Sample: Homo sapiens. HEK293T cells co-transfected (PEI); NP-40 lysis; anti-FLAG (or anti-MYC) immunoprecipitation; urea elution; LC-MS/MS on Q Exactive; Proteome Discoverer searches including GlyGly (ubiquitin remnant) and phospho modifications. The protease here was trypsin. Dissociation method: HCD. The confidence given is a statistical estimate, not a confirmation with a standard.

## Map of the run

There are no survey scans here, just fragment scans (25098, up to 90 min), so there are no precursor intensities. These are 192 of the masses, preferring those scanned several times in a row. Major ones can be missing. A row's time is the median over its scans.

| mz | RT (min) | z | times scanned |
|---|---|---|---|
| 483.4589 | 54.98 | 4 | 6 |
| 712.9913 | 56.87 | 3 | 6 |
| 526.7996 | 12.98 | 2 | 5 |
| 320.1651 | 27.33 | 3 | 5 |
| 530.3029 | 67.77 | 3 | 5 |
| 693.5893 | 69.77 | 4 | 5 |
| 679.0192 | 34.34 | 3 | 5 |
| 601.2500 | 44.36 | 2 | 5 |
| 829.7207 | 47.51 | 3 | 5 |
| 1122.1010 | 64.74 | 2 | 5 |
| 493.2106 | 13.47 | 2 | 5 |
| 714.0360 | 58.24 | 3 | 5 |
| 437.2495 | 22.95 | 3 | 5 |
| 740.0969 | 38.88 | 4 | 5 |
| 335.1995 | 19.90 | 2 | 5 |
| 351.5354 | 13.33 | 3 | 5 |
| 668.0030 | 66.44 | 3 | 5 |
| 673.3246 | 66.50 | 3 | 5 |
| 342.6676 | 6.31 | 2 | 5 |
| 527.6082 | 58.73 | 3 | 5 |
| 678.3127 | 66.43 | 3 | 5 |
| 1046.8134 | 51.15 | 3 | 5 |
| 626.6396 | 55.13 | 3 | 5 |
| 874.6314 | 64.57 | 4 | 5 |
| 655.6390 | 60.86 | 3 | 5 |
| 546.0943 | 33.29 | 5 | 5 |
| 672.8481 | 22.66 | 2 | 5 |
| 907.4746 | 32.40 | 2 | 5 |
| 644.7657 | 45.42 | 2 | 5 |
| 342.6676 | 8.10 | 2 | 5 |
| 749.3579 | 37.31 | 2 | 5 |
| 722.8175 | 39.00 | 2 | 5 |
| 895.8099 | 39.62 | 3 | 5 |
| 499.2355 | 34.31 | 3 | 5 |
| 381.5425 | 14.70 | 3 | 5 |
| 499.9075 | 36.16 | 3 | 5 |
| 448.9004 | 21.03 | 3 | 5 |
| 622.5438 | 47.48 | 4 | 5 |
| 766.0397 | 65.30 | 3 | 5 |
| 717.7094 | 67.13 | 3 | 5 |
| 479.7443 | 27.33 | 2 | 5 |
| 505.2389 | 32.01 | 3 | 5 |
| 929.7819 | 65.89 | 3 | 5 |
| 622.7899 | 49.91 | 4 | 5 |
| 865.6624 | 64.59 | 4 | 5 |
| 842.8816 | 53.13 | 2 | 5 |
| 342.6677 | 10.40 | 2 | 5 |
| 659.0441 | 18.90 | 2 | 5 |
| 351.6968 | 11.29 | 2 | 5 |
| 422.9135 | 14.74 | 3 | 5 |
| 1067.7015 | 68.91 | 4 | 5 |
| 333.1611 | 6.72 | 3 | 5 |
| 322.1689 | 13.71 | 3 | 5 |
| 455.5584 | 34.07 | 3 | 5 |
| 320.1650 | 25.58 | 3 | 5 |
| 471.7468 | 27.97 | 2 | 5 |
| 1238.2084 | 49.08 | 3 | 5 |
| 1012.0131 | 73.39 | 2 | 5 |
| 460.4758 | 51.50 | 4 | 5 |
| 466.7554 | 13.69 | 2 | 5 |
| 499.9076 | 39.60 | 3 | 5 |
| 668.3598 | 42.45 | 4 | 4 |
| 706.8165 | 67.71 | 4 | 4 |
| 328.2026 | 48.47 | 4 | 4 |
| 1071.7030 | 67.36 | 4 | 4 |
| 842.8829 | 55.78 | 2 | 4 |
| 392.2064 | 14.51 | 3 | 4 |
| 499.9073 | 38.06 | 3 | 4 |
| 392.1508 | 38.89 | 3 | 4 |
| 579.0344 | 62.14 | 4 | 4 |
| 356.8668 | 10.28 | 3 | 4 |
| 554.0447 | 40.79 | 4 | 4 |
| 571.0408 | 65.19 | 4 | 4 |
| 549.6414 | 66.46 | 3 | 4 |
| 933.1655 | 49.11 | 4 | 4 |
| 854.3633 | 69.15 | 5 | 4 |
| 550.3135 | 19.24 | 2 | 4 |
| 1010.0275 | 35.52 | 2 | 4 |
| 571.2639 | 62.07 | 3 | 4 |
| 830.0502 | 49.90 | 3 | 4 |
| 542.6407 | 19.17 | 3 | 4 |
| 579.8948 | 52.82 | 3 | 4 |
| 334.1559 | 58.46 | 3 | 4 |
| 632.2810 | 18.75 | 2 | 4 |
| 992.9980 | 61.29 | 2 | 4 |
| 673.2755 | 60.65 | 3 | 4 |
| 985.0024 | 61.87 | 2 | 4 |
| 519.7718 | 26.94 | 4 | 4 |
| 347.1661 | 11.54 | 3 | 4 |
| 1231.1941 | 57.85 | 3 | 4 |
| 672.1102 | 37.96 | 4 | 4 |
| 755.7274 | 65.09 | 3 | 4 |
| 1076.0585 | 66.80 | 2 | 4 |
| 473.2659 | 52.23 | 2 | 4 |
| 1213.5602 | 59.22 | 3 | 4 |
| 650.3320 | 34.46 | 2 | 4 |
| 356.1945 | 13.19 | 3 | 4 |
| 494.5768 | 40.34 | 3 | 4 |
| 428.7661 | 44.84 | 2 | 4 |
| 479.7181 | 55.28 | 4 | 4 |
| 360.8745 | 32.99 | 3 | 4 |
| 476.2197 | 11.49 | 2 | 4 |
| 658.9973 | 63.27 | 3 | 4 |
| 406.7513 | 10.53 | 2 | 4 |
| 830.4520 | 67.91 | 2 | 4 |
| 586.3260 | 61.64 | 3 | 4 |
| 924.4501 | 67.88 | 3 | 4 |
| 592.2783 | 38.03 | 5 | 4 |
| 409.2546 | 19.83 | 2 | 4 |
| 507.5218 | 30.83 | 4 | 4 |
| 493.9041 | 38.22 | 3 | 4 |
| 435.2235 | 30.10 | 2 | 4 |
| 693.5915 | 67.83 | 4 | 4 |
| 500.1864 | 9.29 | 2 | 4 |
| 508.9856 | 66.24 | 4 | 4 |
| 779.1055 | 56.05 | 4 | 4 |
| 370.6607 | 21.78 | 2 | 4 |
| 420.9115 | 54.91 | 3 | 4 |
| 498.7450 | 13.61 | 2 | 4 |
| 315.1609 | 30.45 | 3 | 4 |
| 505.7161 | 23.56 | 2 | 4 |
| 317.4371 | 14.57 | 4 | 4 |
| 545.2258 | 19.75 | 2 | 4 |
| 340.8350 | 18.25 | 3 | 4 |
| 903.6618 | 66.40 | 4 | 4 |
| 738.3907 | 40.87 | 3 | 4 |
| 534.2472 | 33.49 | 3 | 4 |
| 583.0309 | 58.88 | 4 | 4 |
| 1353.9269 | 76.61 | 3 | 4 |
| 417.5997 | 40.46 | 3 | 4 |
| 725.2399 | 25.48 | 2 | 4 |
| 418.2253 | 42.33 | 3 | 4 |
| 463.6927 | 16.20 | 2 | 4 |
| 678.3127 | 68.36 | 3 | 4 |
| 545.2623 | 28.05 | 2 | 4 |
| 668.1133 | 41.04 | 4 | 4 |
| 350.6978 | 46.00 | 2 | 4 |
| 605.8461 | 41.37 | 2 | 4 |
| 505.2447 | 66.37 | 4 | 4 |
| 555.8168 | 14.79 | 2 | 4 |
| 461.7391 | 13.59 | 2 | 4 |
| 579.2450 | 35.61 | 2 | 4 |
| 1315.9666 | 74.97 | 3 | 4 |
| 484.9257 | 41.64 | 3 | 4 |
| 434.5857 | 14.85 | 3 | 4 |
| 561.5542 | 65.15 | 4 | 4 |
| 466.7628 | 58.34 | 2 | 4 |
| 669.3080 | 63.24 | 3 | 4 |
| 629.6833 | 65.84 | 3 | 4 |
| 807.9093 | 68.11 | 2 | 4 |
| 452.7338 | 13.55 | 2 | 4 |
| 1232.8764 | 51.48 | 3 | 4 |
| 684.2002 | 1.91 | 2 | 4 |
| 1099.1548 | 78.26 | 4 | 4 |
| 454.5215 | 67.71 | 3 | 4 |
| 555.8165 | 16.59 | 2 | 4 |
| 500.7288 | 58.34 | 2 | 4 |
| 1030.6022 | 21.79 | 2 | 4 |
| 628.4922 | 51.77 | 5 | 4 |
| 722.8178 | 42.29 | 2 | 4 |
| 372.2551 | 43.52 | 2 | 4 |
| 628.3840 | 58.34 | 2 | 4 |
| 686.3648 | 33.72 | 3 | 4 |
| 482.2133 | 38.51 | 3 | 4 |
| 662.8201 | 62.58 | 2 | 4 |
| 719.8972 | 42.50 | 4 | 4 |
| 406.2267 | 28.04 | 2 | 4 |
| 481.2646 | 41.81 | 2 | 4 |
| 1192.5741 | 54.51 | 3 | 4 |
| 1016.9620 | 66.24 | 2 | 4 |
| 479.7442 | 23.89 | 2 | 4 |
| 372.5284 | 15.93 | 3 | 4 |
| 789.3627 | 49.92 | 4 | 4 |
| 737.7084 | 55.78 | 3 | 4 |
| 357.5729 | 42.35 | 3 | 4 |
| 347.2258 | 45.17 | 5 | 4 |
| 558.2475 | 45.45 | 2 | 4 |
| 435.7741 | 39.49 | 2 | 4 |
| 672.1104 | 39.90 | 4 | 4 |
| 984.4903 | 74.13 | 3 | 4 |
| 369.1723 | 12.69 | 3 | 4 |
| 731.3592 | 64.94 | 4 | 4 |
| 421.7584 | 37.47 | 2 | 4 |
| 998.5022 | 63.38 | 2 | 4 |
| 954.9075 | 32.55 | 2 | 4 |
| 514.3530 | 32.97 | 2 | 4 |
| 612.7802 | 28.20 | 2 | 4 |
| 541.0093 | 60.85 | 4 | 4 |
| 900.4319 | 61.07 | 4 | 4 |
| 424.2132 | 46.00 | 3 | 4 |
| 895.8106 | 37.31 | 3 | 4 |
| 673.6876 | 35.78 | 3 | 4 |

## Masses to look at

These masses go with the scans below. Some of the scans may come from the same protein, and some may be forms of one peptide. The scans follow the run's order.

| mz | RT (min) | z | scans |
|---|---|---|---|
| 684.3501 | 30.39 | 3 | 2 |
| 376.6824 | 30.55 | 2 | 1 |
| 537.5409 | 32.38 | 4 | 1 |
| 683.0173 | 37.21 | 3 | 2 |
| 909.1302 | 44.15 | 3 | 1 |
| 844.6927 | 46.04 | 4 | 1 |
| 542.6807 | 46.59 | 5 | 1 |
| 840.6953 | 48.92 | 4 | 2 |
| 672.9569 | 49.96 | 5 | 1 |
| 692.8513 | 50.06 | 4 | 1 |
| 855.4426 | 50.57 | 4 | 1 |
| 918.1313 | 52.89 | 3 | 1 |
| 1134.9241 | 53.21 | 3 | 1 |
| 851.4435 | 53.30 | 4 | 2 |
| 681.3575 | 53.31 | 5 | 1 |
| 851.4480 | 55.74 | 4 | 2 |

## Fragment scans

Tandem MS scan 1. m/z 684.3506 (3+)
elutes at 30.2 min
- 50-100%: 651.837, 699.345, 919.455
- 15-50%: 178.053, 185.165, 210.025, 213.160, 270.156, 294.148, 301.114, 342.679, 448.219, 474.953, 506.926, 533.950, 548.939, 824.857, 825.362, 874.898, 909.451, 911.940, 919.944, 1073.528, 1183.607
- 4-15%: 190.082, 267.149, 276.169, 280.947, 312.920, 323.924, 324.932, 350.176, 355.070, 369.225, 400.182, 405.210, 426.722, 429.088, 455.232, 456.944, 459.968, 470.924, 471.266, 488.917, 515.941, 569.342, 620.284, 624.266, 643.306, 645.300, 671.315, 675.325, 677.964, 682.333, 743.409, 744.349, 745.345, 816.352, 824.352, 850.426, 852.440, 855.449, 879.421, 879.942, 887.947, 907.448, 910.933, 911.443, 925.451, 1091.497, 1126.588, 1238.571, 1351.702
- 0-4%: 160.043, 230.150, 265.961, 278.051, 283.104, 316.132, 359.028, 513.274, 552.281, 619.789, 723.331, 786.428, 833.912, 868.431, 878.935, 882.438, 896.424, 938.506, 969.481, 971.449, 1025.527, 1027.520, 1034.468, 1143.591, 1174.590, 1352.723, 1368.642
Annotation: 369.225 y3 | 294.148 y5^2+ | 868.431 y8 | 925.451 y9 | 919.944 y18^2+ | 969.481 y19^2+ | 213.160 b2 | 569.342 b5 | 938.506 b9 | 1025.527 b10 | 513.274 b10^2+ | 1126.588 b11 | 1183.607 b12 | 1351.702 b14 | 1368.642 y14-NH3 | 887.947 y18-CH4SO^2+ | 910.933 y18-H2O^2+ | 911.443 y18-NH3^2+ | 276.169 b5-H2O^2+ | 185.165 a2 | 911.940 y18-NH3^2+ 13C
Assignment: IVAERPGTNSTGPAP(ox)M(ox)APPR 35%; IVAERPGTNSTGP(ox)APM(ox)APPR 30%

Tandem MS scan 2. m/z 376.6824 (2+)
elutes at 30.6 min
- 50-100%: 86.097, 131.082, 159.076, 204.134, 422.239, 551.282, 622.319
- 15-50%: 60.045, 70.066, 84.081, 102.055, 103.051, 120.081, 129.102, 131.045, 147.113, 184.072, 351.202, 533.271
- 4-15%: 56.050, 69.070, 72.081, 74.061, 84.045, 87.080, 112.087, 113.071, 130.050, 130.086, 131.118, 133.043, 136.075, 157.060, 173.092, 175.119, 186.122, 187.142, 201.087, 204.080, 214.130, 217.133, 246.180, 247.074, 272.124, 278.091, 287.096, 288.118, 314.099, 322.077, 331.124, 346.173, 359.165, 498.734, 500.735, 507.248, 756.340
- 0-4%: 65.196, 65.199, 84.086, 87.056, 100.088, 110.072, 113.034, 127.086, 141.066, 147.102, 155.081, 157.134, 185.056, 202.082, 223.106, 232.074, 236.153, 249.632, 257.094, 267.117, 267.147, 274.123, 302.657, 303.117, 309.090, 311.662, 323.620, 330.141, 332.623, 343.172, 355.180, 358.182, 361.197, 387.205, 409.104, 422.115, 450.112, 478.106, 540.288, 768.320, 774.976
Annotation: 147.113 y1 | 204.134 y2 | 351.202 y3 | 422.239 y4 | 551.282 y5 | 622.319 y6 | 311.662 y6^2+ | 131.045 b1 | 202.082 b2 | 331.124 b3 | 129.102 y1-H2O | 130.086 y1-NH3 | 186.122 y2-H2O | 533.271 y5-H2O | 302.657 y6-H2O^2+ | 184.072 b2-H2O | 103.051 a1 | 173.092 internal AE-CO | 201.087 internal AE | 272.124 internal AEA | 60.045 Imm-S | 84.045 Imm-E-H2O | 84.081 Imm-K-NH3 | 102.055 Imm-E | 120.081 Imm-F
Assignment: (carb)-SAEAFGK 90%

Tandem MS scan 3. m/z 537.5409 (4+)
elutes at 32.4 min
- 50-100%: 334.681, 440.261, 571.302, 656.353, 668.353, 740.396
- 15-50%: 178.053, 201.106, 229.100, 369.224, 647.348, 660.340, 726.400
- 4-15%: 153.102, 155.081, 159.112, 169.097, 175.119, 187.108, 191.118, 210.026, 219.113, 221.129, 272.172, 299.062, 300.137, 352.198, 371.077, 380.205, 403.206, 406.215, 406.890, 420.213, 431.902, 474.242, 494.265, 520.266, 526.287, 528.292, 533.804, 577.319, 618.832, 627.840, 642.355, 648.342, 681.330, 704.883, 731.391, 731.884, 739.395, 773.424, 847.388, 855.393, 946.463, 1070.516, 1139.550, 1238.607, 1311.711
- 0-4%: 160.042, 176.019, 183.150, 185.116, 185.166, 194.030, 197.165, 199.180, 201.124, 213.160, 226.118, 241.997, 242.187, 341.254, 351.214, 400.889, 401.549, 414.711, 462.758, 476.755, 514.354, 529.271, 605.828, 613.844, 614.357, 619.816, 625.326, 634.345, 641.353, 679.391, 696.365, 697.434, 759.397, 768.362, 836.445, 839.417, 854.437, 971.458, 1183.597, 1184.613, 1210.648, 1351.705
Annotation: 175.119 y1 | 272.172 y2 | 369.224 y3 | 185.116 y3^2+ | 440.261 y4 | 571.302 y5 | 668.353 y6 | 334.681 y6^2+ | 739.395 y7 | 836.445 y8 | 242.187 b2 | 341.254 b3 | 697.434 b6 | 533.804 b10^2+ | 577.319 b11^2+ | 627.840 b12^2+ | 1311.711 b13 | 656.353 b13^2+ | 704.883 b14^2+ | 740.396 b15^2+ | 526.287 b16^3+ | 351.214 y3-H2O | 352.198 y3-NH3 | 618.832 b12-H2O^2+ | 647.348 b13-H2O^2+ | 696.365 b14-NH3^2+ | 731.391 b15-H2O^2+ | 731.884 b15-NH3^2+ | 155.081 internal PG | 169.097 internal PA | 185.166 internal IV-CO | 201.106 internal PM-CO | 213.160 internal IV | 226.118 internal GPA | 229.100 internal PM | 300.137 internal APM
Assignment: KIVAERPGTNSTGPAPMAPPR 99%

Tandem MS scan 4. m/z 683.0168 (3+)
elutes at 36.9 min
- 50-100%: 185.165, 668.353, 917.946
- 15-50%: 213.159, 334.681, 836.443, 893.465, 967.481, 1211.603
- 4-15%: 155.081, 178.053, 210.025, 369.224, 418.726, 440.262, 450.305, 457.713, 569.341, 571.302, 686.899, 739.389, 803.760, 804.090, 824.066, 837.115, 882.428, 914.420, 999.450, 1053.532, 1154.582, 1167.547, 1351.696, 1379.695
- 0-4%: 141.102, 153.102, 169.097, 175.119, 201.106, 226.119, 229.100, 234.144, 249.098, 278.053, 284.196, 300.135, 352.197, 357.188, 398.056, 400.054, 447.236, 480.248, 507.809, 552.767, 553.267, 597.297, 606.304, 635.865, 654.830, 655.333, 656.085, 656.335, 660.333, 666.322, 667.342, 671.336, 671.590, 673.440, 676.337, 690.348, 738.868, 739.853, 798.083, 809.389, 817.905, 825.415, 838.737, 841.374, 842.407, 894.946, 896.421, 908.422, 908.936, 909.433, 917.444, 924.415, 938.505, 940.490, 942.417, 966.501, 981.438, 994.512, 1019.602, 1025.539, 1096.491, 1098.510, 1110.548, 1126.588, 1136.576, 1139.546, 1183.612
Compared with scan 3, the neutral mass is about 100.11 Da lighter. Recurring here: that scan's y1, y3, y4, y5, y6, y6^2+, y7 and y8. Moved by the same mass, divided by the ion's charge: scan 3's b13 to 1211.603 (b12 here), b13^2+ to 606.304 (b12^2+ here), b14^2+ to 654.830 (b13^2+ here), b15^2+ to 690.348 (b14^2+ here).
Annotation: 175.119 y1 | 369.224 y3 | 440.262 y4 | 571.302 y5 | 668.353 y6 | 334.681 y6^2+ | 739.389 y7 | 836.443 y8 | 418.726 y8^2+ | 893.465 y9 | 447.236 y9^2+ | 994.512 y10 | 739.853 y15^2+ | 817.905 y16^2+ | 882.428 y17^2+ | 917.946 y18^2+ | 967.481 y19^2+ | 213.159 b2 | 284.196 b3 | 569.341 b5 | 938.505 b9 | 1053.532 b10 | 1154.582 b11 | 1211.603 b12 | 606.304 b12^2+ | 654.830 b13^2+ | 1379.695 b14 | 690.348 b14^2+ | 738.868 b15^2+ | 352.197 y3-NH3 | 809.389 y16-NH3^2+ | 908.936 y18-H2O^2+ | 909.433 y18-NH3^2+ | 1136.576 b11-H2O | 597.297 b12-H2O^2+ | 185.165 a2 | 1025.539 a10 | 1126.588 a11 | 1183.612 a12 | 1351.696 a14 | 141.102 internal PA-CO | 155.081 internal PG | 169.097 internal PA | 201.106 internal PM-CO | 226.119 internal GPA | 229.100 internal PM | 300.135 internal APM | 357.188 internal AER | 655.333 b13^2+ 13C
Assignment: IVAERPGTNS(fo)TGPAPMAPPR 50%; IVAERPGT(fo)NSTGPAPMAPPR 35%

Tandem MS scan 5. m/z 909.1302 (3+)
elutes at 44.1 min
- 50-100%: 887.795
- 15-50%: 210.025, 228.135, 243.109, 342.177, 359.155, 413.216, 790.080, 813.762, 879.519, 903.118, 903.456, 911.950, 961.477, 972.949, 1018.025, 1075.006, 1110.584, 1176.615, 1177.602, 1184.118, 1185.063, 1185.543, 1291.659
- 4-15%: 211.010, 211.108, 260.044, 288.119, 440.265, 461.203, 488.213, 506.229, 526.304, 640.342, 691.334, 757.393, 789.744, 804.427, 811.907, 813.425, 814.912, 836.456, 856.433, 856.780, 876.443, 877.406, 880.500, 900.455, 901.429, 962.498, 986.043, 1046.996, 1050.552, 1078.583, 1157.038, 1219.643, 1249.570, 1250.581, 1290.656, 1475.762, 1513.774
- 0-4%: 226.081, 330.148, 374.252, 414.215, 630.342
Annotation: 440.265 y4 | 811.907 y16^2+ | 876.443 y17^2+ | 911.950 y18^2+ | 961.477 y19^2+ | 1018.025 y20^2+ | 1110.584 y22^2+ | 1184.118 y23^2+ | 1219.643 y24^2+ | 813.425 y24^3+ | 288.119 b3 | 359.155 b4 | 506.229 b5 | 691.334 b7 | 804.427 b8 | 630.342 b12^2+ | 814.912 b16^2+ | 1078.583 y22-CH4SO^2+ | 488.213 b5-H2O | 900.455 b18-NH3^2+ | 887.795 parent-CH4SO^3+ | 903.118 parent-H2O^3+ | 903.456 parent-NH3^3+
Assignment: SAEAFGKIVAERPGTNSTGPAPM(ox)APPR 85%

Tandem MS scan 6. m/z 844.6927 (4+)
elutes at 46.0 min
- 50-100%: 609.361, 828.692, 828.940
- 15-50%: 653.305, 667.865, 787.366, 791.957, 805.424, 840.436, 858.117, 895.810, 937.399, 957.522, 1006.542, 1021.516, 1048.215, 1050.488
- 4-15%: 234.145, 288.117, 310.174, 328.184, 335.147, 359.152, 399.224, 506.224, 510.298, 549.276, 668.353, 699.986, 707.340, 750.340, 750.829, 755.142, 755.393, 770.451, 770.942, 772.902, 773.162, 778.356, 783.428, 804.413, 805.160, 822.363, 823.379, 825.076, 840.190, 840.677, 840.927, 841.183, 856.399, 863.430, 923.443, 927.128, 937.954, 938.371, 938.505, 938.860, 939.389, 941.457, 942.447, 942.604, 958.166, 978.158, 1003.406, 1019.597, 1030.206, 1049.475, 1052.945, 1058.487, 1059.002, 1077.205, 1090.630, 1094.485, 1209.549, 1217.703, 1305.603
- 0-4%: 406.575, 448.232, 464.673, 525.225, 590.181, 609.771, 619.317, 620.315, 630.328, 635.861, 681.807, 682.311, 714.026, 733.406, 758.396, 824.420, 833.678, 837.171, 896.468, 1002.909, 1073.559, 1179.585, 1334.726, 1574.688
Compared with scan 5, this peptide measures about 650.37 Da heavier. The peaks in common include scan 5's b3, b4, b5 and b8. Shifted by that mass, divided by the ion's charge: scan 5's y4 to 1090.630 (y11 here), y24^3+ to 1030.206 (y31^3+ here).
Annotation: 234.145 y2 | 1019.597 y10 | 510.298 y10^2+ | 1090.630 y11 | 1334.726 y13 | 667.865 y13^2+ | 758.396 y23^3+ | 825.076 y25^3+ | 858.117 y26^3+ | 895.810 y27^3+ | 938.505 y28^3+ | 957.522 y29^3+ | 1006.542 y30^3+ | 1030.206 y31^3+ | 288.117 b3 | 359.152 b4 | 506.224 b5 | 804.413 b8 | 1021.516 b21^2+ | 978.158 b30^3+ | 1048.215 b32^3+ | 1077.205 b33^3+ | 635.861 y13-CH4SO^2+ | 828.692 parent-CH4SO^4+ | 840.190 parent-H2O^4+ | 840.436 parent-NH3^4+ | 828.940 parent-CH4SO^4+ 13C
Assignment: SAEAFGKIVAERPGTNSTGPAPM(ox)APPRAPGPLSK 90%

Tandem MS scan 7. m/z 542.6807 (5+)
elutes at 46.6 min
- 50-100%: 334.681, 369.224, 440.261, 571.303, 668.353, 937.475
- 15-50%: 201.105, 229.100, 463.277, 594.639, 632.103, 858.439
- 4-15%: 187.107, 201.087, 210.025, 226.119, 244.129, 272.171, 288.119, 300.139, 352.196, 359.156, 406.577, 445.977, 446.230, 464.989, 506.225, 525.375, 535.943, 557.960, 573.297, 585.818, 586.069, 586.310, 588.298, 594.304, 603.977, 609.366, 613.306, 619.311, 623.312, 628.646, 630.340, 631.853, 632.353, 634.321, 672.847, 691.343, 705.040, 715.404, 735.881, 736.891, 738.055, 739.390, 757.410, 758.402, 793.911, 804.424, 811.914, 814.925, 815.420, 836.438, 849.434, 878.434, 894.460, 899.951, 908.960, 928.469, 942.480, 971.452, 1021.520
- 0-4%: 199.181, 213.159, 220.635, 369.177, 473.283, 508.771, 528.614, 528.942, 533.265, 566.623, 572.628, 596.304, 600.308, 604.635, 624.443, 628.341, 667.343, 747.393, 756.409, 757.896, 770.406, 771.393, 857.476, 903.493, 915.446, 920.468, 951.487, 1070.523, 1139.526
Compared with scan 5, this peptide measures about 16.00 Da lighter. The peaks in common include scan 5's b3, b4, b5, b7, b8, b12^2+, b16^2+ and y4.
Annotation: 272.171 y2 | 369.224 y3 | 440.261 y4 | 220.635 y4^2+ | 571.303 y5 | 668.353 y6 | 334.681 y6^2+ | 739.390 y7 | 836.438 y8 | 288.119 b3 | 359.156 b4 | 506.225 b5 | 691.343 b7 | 804.424 b8 | 903.493 b9 | 630.340 b12^2+ | 757.896 b15^2+ | 814.925 b16^2+ | 858.439 b17^2+ | 572.628 b17^3+ | 908.960 b18^2+ | 937.475 b19^2+ | 1021.520 b21^2+ | 352.196 y3-NH3 | 849.434 b17-H2O^2+ | 899.951 b18-H2O^2+ | 928.469 b19-H2O^2+ | 201.087 internal AE | 201.105 internal PM-CO | 213.159 internal IV | 226.119 internal GPA | 229.100 internal PM | 300.139 internal APM | 815.420 b16^2+ 13C
Assignment: SAEAFGKIVAERPGTNSTGPAPMAPPR 99%

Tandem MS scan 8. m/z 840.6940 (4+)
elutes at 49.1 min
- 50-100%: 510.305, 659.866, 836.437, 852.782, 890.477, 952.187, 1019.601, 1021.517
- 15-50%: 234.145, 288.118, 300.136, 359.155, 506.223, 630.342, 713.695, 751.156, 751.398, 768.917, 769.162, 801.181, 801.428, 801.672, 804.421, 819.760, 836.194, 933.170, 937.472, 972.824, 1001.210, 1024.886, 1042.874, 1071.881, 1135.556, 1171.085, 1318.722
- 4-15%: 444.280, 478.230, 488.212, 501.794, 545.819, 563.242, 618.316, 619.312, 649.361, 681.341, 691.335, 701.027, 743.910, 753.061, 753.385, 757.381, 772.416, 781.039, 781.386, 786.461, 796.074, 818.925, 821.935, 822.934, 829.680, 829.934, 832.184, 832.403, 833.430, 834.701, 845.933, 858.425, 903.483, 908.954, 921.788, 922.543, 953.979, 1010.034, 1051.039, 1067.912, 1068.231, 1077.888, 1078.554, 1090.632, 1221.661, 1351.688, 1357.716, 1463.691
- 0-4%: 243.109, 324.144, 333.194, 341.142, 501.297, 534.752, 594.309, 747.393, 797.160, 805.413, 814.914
Against scan 6, this peptide measures about 15.99 Da lighter. Recurring here: that scan's b4, b5, b8, b21^2+, y2, y10, y10^2+ and y11. Moved by the same mass, divided by the ion's charge: scan 6's b30^3+ to 972.824, b32^3+ to 1042.874, b33^3+ to 1071.881, y13 to 1318.722, y13^2+ to 659.866.
Annotation: 234.145 y2 | 444.280 y4 | 501.297 y5 | 922.543 y9 | 1019.601 y10 | 510.305 y10^2+ | 1090.632 y11 | 545.819 y11^2+ | 1221.661 y12 | 1318.722 y13 | 659.866 y13^2+ | 743.910 y15^2+ | 772.416 y16^2+ | 822.934 y17^2+ | 1051.039 y22^2+ | 701.027 y22^3+ | 753.061 y23^3+ | 796.074 y24^3+ | 819.760 y25^3+ | 852.782 y26^3+ | 890.477 y27^3+ | 933.170 y28^3+ | 952.187 y29^3+ | 1001.210 y30^3+ | 1024.886 y31^3+ | 768.917 y31^4+ | 1067.912 y32^3+ | 288.118 b3 | 359.155 b4 | 506.223 b5 | 563.242 b6 | 691.335 b7 | 804.421 b8 | 903.483 b9 | 630.342 b12^2+ | 814.914 b16^2+ | 858.425 b17^2+ | 908.954 b18^2+ | 937.472 b19^2+ | 1021.517 b21^2+ | 681.341 b21^3+ | 713.695 b22^3+ | 1135.556 b23^2+ | 757.381 b23^3+ | 1171.085 b24^2+ | 972.824 b30^3+ | 1042.874 b32^3+ | 1071.881 b33^3+ | 501.794 y10-NH3^2+ | 341.142 b4-H2O | 488.212 b5-H2O | 478.230 a5 | 836.194 parent-H2O^4+ | 836.437 parent-NH3^4+ | 300.136 internal APM | 769.162 y31^4+ 13C
Assignment: SAEAFGKIVAERPGTNSTGPAPMAPPRAPGPLSK 99%

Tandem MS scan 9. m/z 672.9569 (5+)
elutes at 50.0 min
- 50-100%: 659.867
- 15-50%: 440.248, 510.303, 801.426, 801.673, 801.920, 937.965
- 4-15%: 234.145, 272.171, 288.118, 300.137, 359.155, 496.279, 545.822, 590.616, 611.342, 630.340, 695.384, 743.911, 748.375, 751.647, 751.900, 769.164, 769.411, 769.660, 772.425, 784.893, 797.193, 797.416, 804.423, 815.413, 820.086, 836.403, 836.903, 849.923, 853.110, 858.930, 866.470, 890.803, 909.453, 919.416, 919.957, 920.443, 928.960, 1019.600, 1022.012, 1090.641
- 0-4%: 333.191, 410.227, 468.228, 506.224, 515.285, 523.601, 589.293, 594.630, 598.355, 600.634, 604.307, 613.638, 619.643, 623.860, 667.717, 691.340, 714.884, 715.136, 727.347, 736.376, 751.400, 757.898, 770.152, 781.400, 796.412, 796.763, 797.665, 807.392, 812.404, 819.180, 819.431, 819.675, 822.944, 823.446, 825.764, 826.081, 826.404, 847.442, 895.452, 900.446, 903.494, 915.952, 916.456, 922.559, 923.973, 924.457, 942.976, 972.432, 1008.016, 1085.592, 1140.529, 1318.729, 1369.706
Compared with scan 8, the neutral mass is about 1.00 Da heavier. Shared peaks include scan 8's y10^2+, y11, y11^2+, y13, y13^2+, y15^2+, y16^2+ and y17^2+. Shifted by that mass, divided by the ion's charge: that scan's b16^2+ to 815.413, b17^2+ to 858.930, b18^2+ to 909.453, b19^2+ to 937.965, b21^2+ to 1022.012.
Annotation: 234.145 y2 | 598.355 y6 | 1019.600 y10 | 510.303 y10^2+ | 1090.641 y11 | 545.822 y11^2+ | 611.342 y12^2+ | 1318.729 y13 | 659.867 y13^2+ | 440.248 y13^3+ | 695.384 y14^2+ | 743.911 y15^2+ | 496.279 y15^3+ | 772.425 y16^2+ | 515.285 y16^3+ | 822.944 y17^2+ | 866.470 y18^2+ | 923.973 y19^2+ | 796.412 y24^3+ | 820.086 y25^3+ | 853.110 y26^3+ | 890.803 y27^3+ | 288.118 b3 | 359.155 b4 | 506.224 b5 | 691.340 b7 | 804.423 b8 | 903.494 b9 | 630.340 b12^2+ | 757.898 b15^2+ | 815.413 b16^2+ | 858.930 b17^2+ | 909.453 b18^2+ | 937.965 b19^2+ | 1022.012 b21^2+ | 849.923 b17-H2O^2+ | 900.446 b18-H2O^2+ | 928.960 b19-H2O^2+ | 300.137 internal APM | 333.191 internal FGK | 468.228 internal PAPMA | 823.446 y17^2+ 13C
Assignment: SAEAFGKIVAERPGTN(deam)STGPAPMAPPRAPGPLSK 98%

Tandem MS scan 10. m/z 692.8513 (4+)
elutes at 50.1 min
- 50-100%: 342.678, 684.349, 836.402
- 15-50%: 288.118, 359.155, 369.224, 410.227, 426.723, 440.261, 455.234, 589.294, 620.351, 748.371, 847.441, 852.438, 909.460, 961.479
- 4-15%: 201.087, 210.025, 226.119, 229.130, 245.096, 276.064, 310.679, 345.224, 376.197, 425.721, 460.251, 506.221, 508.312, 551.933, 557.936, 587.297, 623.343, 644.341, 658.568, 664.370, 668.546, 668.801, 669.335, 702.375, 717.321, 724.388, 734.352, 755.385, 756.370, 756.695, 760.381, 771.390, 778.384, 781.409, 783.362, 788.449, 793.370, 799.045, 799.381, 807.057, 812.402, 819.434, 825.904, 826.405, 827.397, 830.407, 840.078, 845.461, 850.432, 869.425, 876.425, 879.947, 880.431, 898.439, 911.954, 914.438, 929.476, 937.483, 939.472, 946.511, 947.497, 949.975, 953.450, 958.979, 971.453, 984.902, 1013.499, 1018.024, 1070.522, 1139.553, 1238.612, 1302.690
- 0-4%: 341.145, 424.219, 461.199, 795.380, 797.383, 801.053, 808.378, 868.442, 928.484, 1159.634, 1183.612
Against scan 5, this peptide measures about 43.01 Da heavier. Recurring here: that scan's b3, b4, b5, y4, y17^2+, y18^2+, y19^2+ and y20^2+. Moved by the same mass: scan 5's b7 to 734.352.
Annotation: 369.224 y3 | 440.261 y4 | 587.297 y5 | 684.349 y6 | 342.678 y6^2+ | 755.385 y7 | 852.438 y8 | 426.723 y8^2+ | 909.460 y9 | 455.234 y9^2+ | 876.425 y17^2+ | 911.954 y18^2+ | 961.479 y19^2+ | 1018.024 y20^2+ | 288.118 b3 | 359.155 b4 | 506.221 b5 | 734.352 b7 | 424.219 b8^2+ | 1302.690 b12 | 879.947 b17^2+ | 958.979 b19^2+ | 620.351 y6-CH4SO | 310.679 y6-CH4SO^2+ | 845.461 y9-CH4SO | 946.511 y10-CH4SO | 341.145 b4-H2O | 717.321 b7-NH3 | 830.407 b8-NH3 | 928.484 b9-H2O | 929.476 b9-NH3 | 949.975 b19-H2O^2+ | 201.087 internal AE | 226.119 internal GPA | 229.130 internal GK(carb) | 245.096 internal PM(ox) | 376.197 internal FGK(carb)
Assignment: SAEAFGK(carb)IVAERPGTNSTGPAPM(ox)APPR 85%

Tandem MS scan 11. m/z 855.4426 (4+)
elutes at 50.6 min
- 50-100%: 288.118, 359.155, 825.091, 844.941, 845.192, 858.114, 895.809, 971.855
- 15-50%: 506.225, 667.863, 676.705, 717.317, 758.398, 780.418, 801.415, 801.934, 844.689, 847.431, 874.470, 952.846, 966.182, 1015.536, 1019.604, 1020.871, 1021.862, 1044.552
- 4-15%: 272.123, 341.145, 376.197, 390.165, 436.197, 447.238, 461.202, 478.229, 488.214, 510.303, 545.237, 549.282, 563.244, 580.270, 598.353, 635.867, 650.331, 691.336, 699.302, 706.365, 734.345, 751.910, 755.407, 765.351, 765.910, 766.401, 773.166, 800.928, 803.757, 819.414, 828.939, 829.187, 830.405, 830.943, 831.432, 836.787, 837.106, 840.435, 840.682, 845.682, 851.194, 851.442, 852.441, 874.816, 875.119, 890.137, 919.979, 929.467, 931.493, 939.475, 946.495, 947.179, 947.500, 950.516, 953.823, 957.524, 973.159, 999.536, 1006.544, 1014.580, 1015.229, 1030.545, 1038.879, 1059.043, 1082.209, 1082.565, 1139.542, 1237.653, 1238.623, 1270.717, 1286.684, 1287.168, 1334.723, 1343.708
Compared with scan 6, this peptide measures about 43.00 Da heavier. The peaks in common include scan 6's y10, y10^2+, y13, y13^2+, y23^3+, y25^3+, y26^3+ and y27^3+. Shifted by that mass, divided by the ion's charge: that scan's b8 to 847.431, y28^3+ to 952.846, y29^3+ to 971.855, y30^3+ to 1020.871, y31^3+ to 1044.552.
Annotation: 598.353 y6 | 1019.604 y10 | 510.303 y10^2+ | 1334.723 y13 | 667.863 y13^2+ | 751.910 y15^2+ | 780.418 y16^2+ | 830.943 y17^2+ | 874.470 y18^2+ | 931.493 y19^2+ | 1059.043 y22^2+ | 706.365 y22^3+ | 758.398 y23^3+ | 801.415 y24^3+ | 825.091 y25^3+ | 858.114 y26^3+ | 895.809 y27^3+ | 952.846 y28^3+ | 971.855 y29^3+ | 1020.871 y30^3+ | 1044.552 y31^3+ | 288.118 b3 | 359.155 b4 | 506.225 b5 | 563.244 b6 | 734.345 b7 | 847.431 b8 | 946.495 b9 | 1270.717 y13-CH4SO | 635.867 y13-CH4SO^2+ | 341.145 b4-H2O | 488.214 b5-H2O | 545.237 b6-H2O | 717.317 b7-NH3 | 830.405 b8-NH3 | 929.467 b9-NH3 | 999.536 b10-H2O | 478.229 a5 | 851.194 parent-NH3^4+ | 272.123 internal AEA | 376.197 internal FGK(carb) | 851.442 parent-NH3^4+ 13C
Assignment: SAEAFGK(carb)IVAERPGTNSTGPAPM(ox)APPRAPGPLSK 85%

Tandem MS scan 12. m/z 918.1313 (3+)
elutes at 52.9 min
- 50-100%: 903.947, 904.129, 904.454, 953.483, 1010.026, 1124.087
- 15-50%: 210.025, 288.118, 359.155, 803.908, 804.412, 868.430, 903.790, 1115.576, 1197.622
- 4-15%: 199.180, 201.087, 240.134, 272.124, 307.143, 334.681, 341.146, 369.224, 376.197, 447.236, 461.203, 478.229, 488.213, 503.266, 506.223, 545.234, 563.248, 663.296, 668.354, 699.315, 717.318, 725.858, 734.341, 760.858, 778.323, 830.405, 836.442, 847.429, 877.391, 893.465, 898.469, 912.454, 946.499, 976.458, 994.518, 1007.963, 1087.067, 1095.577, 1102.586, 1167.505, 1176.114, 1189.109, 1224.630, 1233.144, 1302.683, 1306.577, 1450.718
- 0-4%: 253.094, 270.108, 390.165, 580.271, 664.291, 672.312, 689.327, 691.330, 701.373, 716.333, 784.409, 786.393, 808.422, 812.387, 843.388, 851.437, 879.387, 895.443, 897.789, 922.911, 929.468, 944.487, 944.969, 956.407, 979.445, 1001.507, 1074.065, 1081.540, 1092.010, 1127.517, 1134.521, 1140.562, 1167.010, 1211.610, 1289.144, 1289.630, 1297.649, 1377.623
Relative to scan 10, the neutral mass is about 16.00 Da lighter. Shared peaks include scan 10's b3, b4, b5, b7, b12 and y3. Shifted by that mass, divided by the ion's charge: that scan's y6 to 668.354, y6^2+ to 334.681, y8 to 836.442, y9 to 893.465, y9^2+ to 447.236.
Annotation: 369.224 y3 | 668.354 y6 | 334.681 y6^2+ | 836.442 y8 | 893.465 y9 | 447.236 y9^2+ | 994.518 y10 | 1081.540 y11 | 1450.718 y15 | 725.858 y15^2+ | 803.908 y16^2+ | 868.430 y17^2+ | 903.947 y18^2+ | 953.483 y19^2+ | 1010.026 y20^2+ | 1095.577 y21^2+ | 1124.087 y22^2+ | 1197.622 y23^2+ | 1233.144 y24^2+ | 1297.649 y25^2+ | 288.118 b3 | 359.155 b4 | 506.223 b5 | 563.248 b6 | 734.341 b7 | 847.429 b8 | 946.499 b9 | 1302.683 b12 | 1289.630 b26^2+ | 895.443 y18-NH3^2+ | 944.487 y19-H2O^2+ | 944.969 y19-NH3^2+ | 1001.507 y20-NH3^2+ | 1087.067 y21-NH3^2+ | 1115.576 y22-NH3^2+ | 1189.109 y23-NH3^2+ | 1224.630 y24-NH3^2+ | 1289.144 y25-NH3^2+ | 270.108 b3-H2O | 341.146 b4-H2O | 488.213 b5-H2O | 545.234 b6-H2O | 716.333 b7-H2O | 717.318 b7-NH3 | 830.405 b8-NH3 | 929.468 b9-NH3 | 478.229 a5 | 912.454 parent-NH3^3+ | 201.087 internal AE | 272.124 internal AEA | 376.197 internal FGK(carb) | 804.412 y16^2+ 13C | 904.454 y18^2+ 13C
Assignment: SAEAFGK(carb)IVAERPGTNSTGPAPMAPPR 90%

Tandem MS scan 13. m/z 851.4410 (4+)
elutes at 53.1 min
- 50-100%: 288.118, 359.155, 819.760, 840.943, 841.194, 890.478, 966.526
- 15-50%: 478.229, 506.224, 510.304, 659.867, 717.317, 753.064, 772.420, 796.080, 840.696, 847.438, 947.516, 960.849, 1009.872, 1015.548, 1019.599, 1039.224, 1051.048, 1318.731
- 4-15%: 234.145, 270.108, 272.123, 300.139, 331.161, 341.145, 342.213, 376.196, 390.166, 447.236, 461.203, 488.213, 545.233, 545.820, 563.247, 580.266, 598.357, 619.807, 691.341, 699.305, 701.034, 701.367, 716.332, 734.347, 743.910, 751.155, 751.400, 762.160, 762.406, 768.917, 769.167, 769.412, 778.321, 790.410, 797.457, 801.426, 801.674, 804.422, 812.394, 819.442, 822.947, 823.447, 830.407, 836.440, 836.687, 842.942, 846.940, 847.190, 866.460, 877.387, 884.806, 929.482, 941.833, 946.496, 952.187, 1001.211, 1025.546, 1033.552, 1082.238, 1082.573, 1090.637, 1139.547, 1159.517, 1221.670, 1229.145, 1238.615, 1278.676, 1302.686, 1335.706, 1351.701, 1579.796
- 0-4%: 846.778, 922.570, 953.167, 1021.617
Compared with scan 11, the neutral mass is about 16.01 Da lighter. Shared peaks include that scan's b5, b6, b7, b8, b9, y6, y10 and y10^2+. Moved by the same mass, divided by the ion's charge: scan 11's y13 to 1318.731, y13^2+ to 659.867, y15^2+ to 743.910, y16^2+ to 772.420, y17^2+ to 822.947.
Annotation: 234.145 y2 | 598.357 y6 | 1019.599 y10 | 510.304 y10^2+ | 1090.637 y11 | 545.820 y11^2+ | 1221.670 y12 | 1318.731 y13 | 659.867 y13^2+ | 743.910 y15^2+ | 772.420 y16^2+ | 822.947 y17^2+ | 866.460 y18^2+ | 1051.048 y22^2+ | 701.034 y22^3+ | 753.064 y23^3+ | 796.080 y24^3+ | 1229.145 y25^2+ | 819.760 y25^3+ | 1278.676 y26^2+ | 890.478 y27^3+ | 947.516 y28^3+ | 966.526 y29^3+ | 1015.548 y30^3+ | 1039.224 y31^3+ | 1082.238 y32^3+ | 288.118 b3 | 359.155 b4 | 506.224 b5 | 563.247 b6 | 734.347 b7 | 847.438 b8 | 946.496 b9 | 1302.686 b12 | 836.440 b16^2+ | 270.108 b3-H2O | 341.145 b4-H2O | 488.213 b5-H2O | 545.233 b6-H2O | 716.332 b7-H2O | 717.317 b7-NH3 | 830.407 b8-NH3 | 929.482 b9-NH3 | 331.161 a4 | 478.229 a5 | 846.940 parent-H2O^4+ | 847.190 parent-NH3^4+ | 272.123 internal AEA | 300.139 internal APM | 342.213 internal GK(carb)I | 376.196 internal FGK(carb) | 447.236 internal AFGK(carb) | 701.367 y22^3+ 13C | 823.447 y17^2+ 13C | 1082.573 y32^3+ 13C
Assignment: SAEAFGK(carb)IVAERPGTNSTGPAPMAPPRAPGPLSK 90%

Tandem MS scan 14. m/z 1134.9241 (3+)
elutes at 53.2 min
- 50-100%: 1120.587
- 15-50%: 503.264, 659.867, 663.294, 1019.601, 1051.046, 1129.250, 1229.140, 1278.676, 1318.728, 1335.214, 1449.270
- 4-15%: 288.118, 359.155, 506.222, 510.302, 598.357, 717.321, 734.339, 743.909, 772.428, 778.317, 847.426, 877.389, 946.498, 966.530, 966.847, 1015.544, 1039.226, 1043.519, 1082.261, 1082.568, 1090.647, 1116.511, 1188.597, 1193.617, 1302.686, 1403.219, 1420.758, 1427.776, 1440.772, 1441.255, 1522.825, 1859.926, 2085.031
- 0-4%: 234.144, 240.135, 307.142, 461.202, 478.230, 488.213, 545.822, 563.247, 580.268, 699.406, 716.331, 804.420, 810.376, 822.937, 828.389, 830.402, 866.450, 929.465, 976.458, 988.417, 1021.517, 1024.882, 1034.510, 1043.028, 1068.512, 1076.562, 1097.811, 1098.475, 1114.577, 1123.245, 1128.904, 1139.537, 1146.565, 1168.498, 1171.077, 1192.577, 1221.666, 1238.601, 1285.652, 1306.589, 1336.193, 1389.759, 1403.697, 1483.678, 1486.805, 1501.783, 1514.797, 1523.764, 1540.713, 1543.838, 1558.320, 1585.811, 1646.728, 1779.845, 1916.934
The same neutral mass as scan 13, at another charge and at about the same time. Shared peaks include scan 13's y13^2+, y15^2+, y16^2+, y17^2+, y18^2+, y22^2+, y25^2+ and y26^2+.
Annotation: 234.144 y2 | 598.357 y6 | 1019.601 y10 | 510.302 y10^2+ | 1090.647 y11 | 545.822 y11^2+ | 1221.666 y12 | 1318.728 y13 | 659.867 y13^2+ | 1389.759 y14 | 1486.805 y15 | 743.909 y15^2+ | 1543.838 y16 | 772.428 y16^2+ | 822.937 y17^2+ | 866.450 y18^2+ | 1051.046 y22^2+ | 1193.617 y24^2+ | 1229.140 y25^2+ | 1278.676 y26^2+ | 1335.214 y27^2+ | 1420.758 y28^2+ | 1449.270 y29^2+ | 1522.825 y30^2+ | 1558.320 y31^2+ | 288.118 b3 | 359.155 b4 | 506.222 b5 | 563.247 b6 | 734.339 b7 | 847.426 b8 | 946.498 b9 | 1146.565 b11 | 1302.686 b12 | 1859.926 b18 | 1916.934 b19 | 2085.031 b21 | 1043.028 b21^2+ | 1192.577 b24^2+ | 1403.219 b28^2+ | 1120.587 y23-NH3^2+ | 1440.772 y29-NH3^2+ | 488.213 b5-H2O | 716.331 b7-H2O | 717.321 b7-NH3 | 830.402 b8-NH3 | 929.465 b9-NH3 | 1285.652 b12-NH3 | 1034.510 b21-NH3^2+ | 478.230 a5 | 1128.904 parent-H2O^3+ | 1129.250 parent-NH3^3+
Assignment: SAEAFGK(carb)IVAERPGTNSTGPAPMAPPRAPGPLSK 90%

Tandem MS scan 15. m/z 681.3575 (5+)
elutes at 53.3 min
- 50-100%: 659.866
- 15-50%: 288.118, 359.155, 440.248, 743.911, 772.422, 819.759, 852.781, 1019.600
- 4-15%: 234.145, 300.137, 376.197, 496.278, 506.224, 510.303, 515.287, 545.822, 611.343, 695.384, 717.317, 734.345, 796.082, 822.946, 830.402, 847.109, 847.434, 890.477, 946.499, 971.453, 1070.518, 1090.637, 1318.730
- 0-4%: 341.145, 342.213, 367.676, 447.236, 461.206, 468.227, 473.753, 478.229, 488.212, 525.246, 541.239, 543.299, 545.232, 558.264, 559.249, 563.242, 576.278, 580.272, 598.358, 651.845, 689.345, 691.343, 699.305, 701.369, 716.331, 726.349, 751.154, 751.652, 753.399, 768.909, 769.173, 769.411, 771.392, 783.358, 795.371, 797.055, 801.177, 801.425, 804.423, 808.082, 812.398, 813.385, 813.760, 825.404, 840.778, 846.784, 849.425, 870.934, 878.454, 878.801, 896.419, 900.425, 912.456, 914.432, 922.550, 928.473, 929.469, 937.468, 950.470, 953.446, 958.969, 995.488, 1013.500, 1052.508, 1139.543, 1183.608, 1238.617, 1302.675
Same neutral mass as scan 14, at another charge and at about the same time. The peaks in common include scan 14's y10^2+, y11, y11^2+, y13, y13^2+, y15^2+, y16^2+ and y17^2+.
Annotation: 234.145 y2 | 598.358 y6 | 922.550 y9 | 1019.600 y10 | 510.303 y10^2+ | 1090.637 y11 | 545.822 y11^2+ | 611.343 y12^2+ | 1318.730 y13 | 659.866 y13^2+ | 440.248 y13^3+ | 695.384 y14^2+ | 743.911 y15^2+ | 496.278 y15^3+ | 772.422 y16^2+ | 515.287 y16^3+ | 822.946 y17^2+ | 796.082 y24^3+ | 819.759 y25^3+ | 852.781 y26^3+ | 890.477 y27^3+ | 288.118 b3 | 359.155 b4 | 506.224 b5 | 563.242 b6 | 734.345 b7 | 367.676 b7^2+ | 847.434 b8 | 946.499 b9 | 473.753 b9^2+ | 1302.675 b12 | 651.845 b12^2+ | 958.969 b19^2+ | 341.145 b4-H2O | 488.212 b5-H2O | 545.232 b6-H2O | 716.331 b7-H2O | 717.317 b7-NH3 | 830.402 b8-NH3 | 929.469 b9-NH3 | 870.934 b17-H2O^2+ | 950.470 b19-NH3^2+ | 478.229 a5 | 300.137 internal APM | 342.213 internal GK(carb)I | 376.197 internal FGK(carb) | 447.236 internal AFGK(carb) | 468.227 internal PAPMA
Assignment: SAEAFGK(carb)IVAERPGTNSTGPAPMAPPRAPGPLSK 90%

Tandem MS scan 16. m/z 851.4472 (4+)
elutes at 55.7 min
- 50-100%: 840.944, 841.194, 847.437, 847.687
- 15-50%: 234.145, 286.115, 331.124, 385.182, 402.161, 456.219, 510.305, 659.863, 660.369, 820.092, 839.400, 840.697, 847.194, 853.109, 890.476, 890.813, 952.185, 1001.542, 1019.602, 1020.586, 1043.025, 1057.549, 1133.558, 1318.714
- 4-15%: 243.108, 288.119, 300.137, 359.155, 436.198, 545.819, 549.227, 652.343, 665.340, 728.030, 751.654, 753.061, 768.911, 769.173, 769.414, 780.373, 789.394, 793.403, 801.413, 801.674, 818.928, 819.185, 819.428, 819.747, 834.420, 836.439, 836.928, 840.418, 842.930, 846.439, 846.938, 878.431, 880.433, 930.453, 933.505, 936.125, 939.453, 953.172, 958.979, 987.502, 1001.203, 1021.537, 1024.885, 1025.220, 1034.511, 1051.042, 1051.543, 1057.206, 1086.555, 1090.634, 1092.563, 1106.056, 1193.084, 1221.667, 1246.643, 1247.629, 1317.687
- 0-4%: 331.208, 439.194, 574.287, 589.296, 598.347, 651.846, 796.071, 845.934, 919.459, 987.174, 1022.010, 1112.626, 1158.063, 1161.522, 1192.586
Same neutral mass as scan 15, in a different charge state, but 2 min later. A modification may sit on another residue here, which would move the fragments between the two sites. The peaks in common include that scan's y10^2+, y11, y11^2+, y13, y13^2+, y24^3+, y25^3+ and y27^3+.
Annotation: 234.145 y2 | 598.347 y6 | 1019.602 y10 | 510.305 y10^2+ | 1090.634 y11 | 545.819 y11^2+ | 1221.667 y12 | 1318.714 y13 | 659.863 y13^2+ | 1051.042 y22^2+ | 753.061 y23^3+ | 796.071 y24^3+ | 819.747 y25^3+ | 890.476 y27^3+ | 952.185 y29^3+ | 1001.203 y30^3+ | 1024.885 y31^3+ | 768.911 y31^4+ | 331.124 b3 | 402.161 b4 | 549.227 b5 | 847.437 b8 | 651.846 b12^2+ | 836.439 b16^2+ | 930.453 b18^2+ | 958.979 b19^2+ | 1043.025 b21^2+ | 728.030 b22^3+ | 1192.586 b24^2+ | 987.174 b30^3+ | 1057.206 b32^3+ | 1034.511 b21-NH3^2+ | 819.428 a8 | 846.938 parent-H2O^4+ | 847.194 parent-NH3^4+ | 300.137 internal APM | 660.369 y13^2+ 13C | 890.813 y27^3+ 13C | 1001.542 y30^3+ 13C | 1025.220 y31^3+ 13C | 1051.543 y22^2+ 13C | 1057.549 b32^3+ 13C
Assignment: (carb)-SAEAFGKIVAERPGTNSTGPAPMAPPRAPGPLSK 55%

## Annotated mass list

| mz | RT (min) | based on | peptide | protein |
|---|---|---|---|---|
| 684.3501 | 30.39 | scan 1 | IVAERPGTNSTGPAP(ox)M(ox)APPR (only a guess) | TRIM28, if the peptide is right |
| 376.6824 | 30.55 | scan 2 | (carb)-SAEAFGK | TRIM28 |
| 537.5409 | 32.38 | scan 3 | KIVAERPGTNSTGPAPMAPPR | TRIM28 |
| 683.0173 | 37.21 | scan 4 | IVAERPGTNS(fo)TGPAPMAPPR (site uncertain) | TRIM28 |
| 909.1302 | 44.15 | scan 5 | SAEAFGKIVAERPGTNSTGPAPM(ox)APPR | TRIM28 |
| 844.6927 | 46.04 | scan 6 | SAEAFGKIVAERPGTNSTGPAPM(ox)APPRAPGPLSK | TRIM28 |
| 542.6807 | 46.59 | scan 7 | SAEAFGKIVAERPGTNSTGPAPMAPPR | TRIM28 |
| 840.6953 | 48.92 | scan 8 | SAEAFGKIVAERPGTNSTGPAPMAPPRAPGPLSK | TRIM28 |
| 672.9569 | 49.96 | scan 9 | SAEAFGKIVAERPGTN(deam)STGPAPMAPPRAPGPLSK | TRIM28 |
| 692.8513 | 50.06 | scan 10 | SAEAFGK(carb)IVAERPGTNSTGPAPM(ox)APPR | TRIM28 |
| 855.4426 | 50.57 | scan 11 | SAEAFGK(carb)IVAERPGTNSTGPAPM(ox)APPRAPGPLSK | TRIM28 |
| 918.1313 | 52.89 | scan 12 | SAEAFGK(carb)IVAERPGTNSTGPAPMAPPR | TRIM28 |
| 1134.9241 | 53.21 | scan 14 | SAEAFGK(carb)IVAERPGTNSTGPAPMAPPRAPGPLSK | TRIM28 |
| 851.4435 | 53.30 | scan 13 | SAEAFGK(carb)IVAERPGTNSTGPAPMAPPRAPGPLSK | TRIM28 |
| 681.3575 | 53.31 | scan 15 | SAEAFGK(carb)IVAERPGTNSTGPAPMAPPRAPGPLSK | TRIM28 |
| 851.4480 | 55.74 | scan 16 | (carb)-SAEAFGKIVAERPGTNSTGPAPMAPPRAPGPLSK (uncertain) | TRIM28, if the peptide is right |

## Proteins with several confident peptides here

- Scans 2, 3, 4, 5, 6, 7, 8, 9, 10, 11, 12, 13, 14 and 15: 5 peptides of Transcription intermediary factor 1-beta (TRIM28, Q13263). These scans cover residues 401-434 of its 835 residues. Scans 1 and 16 may belong here too.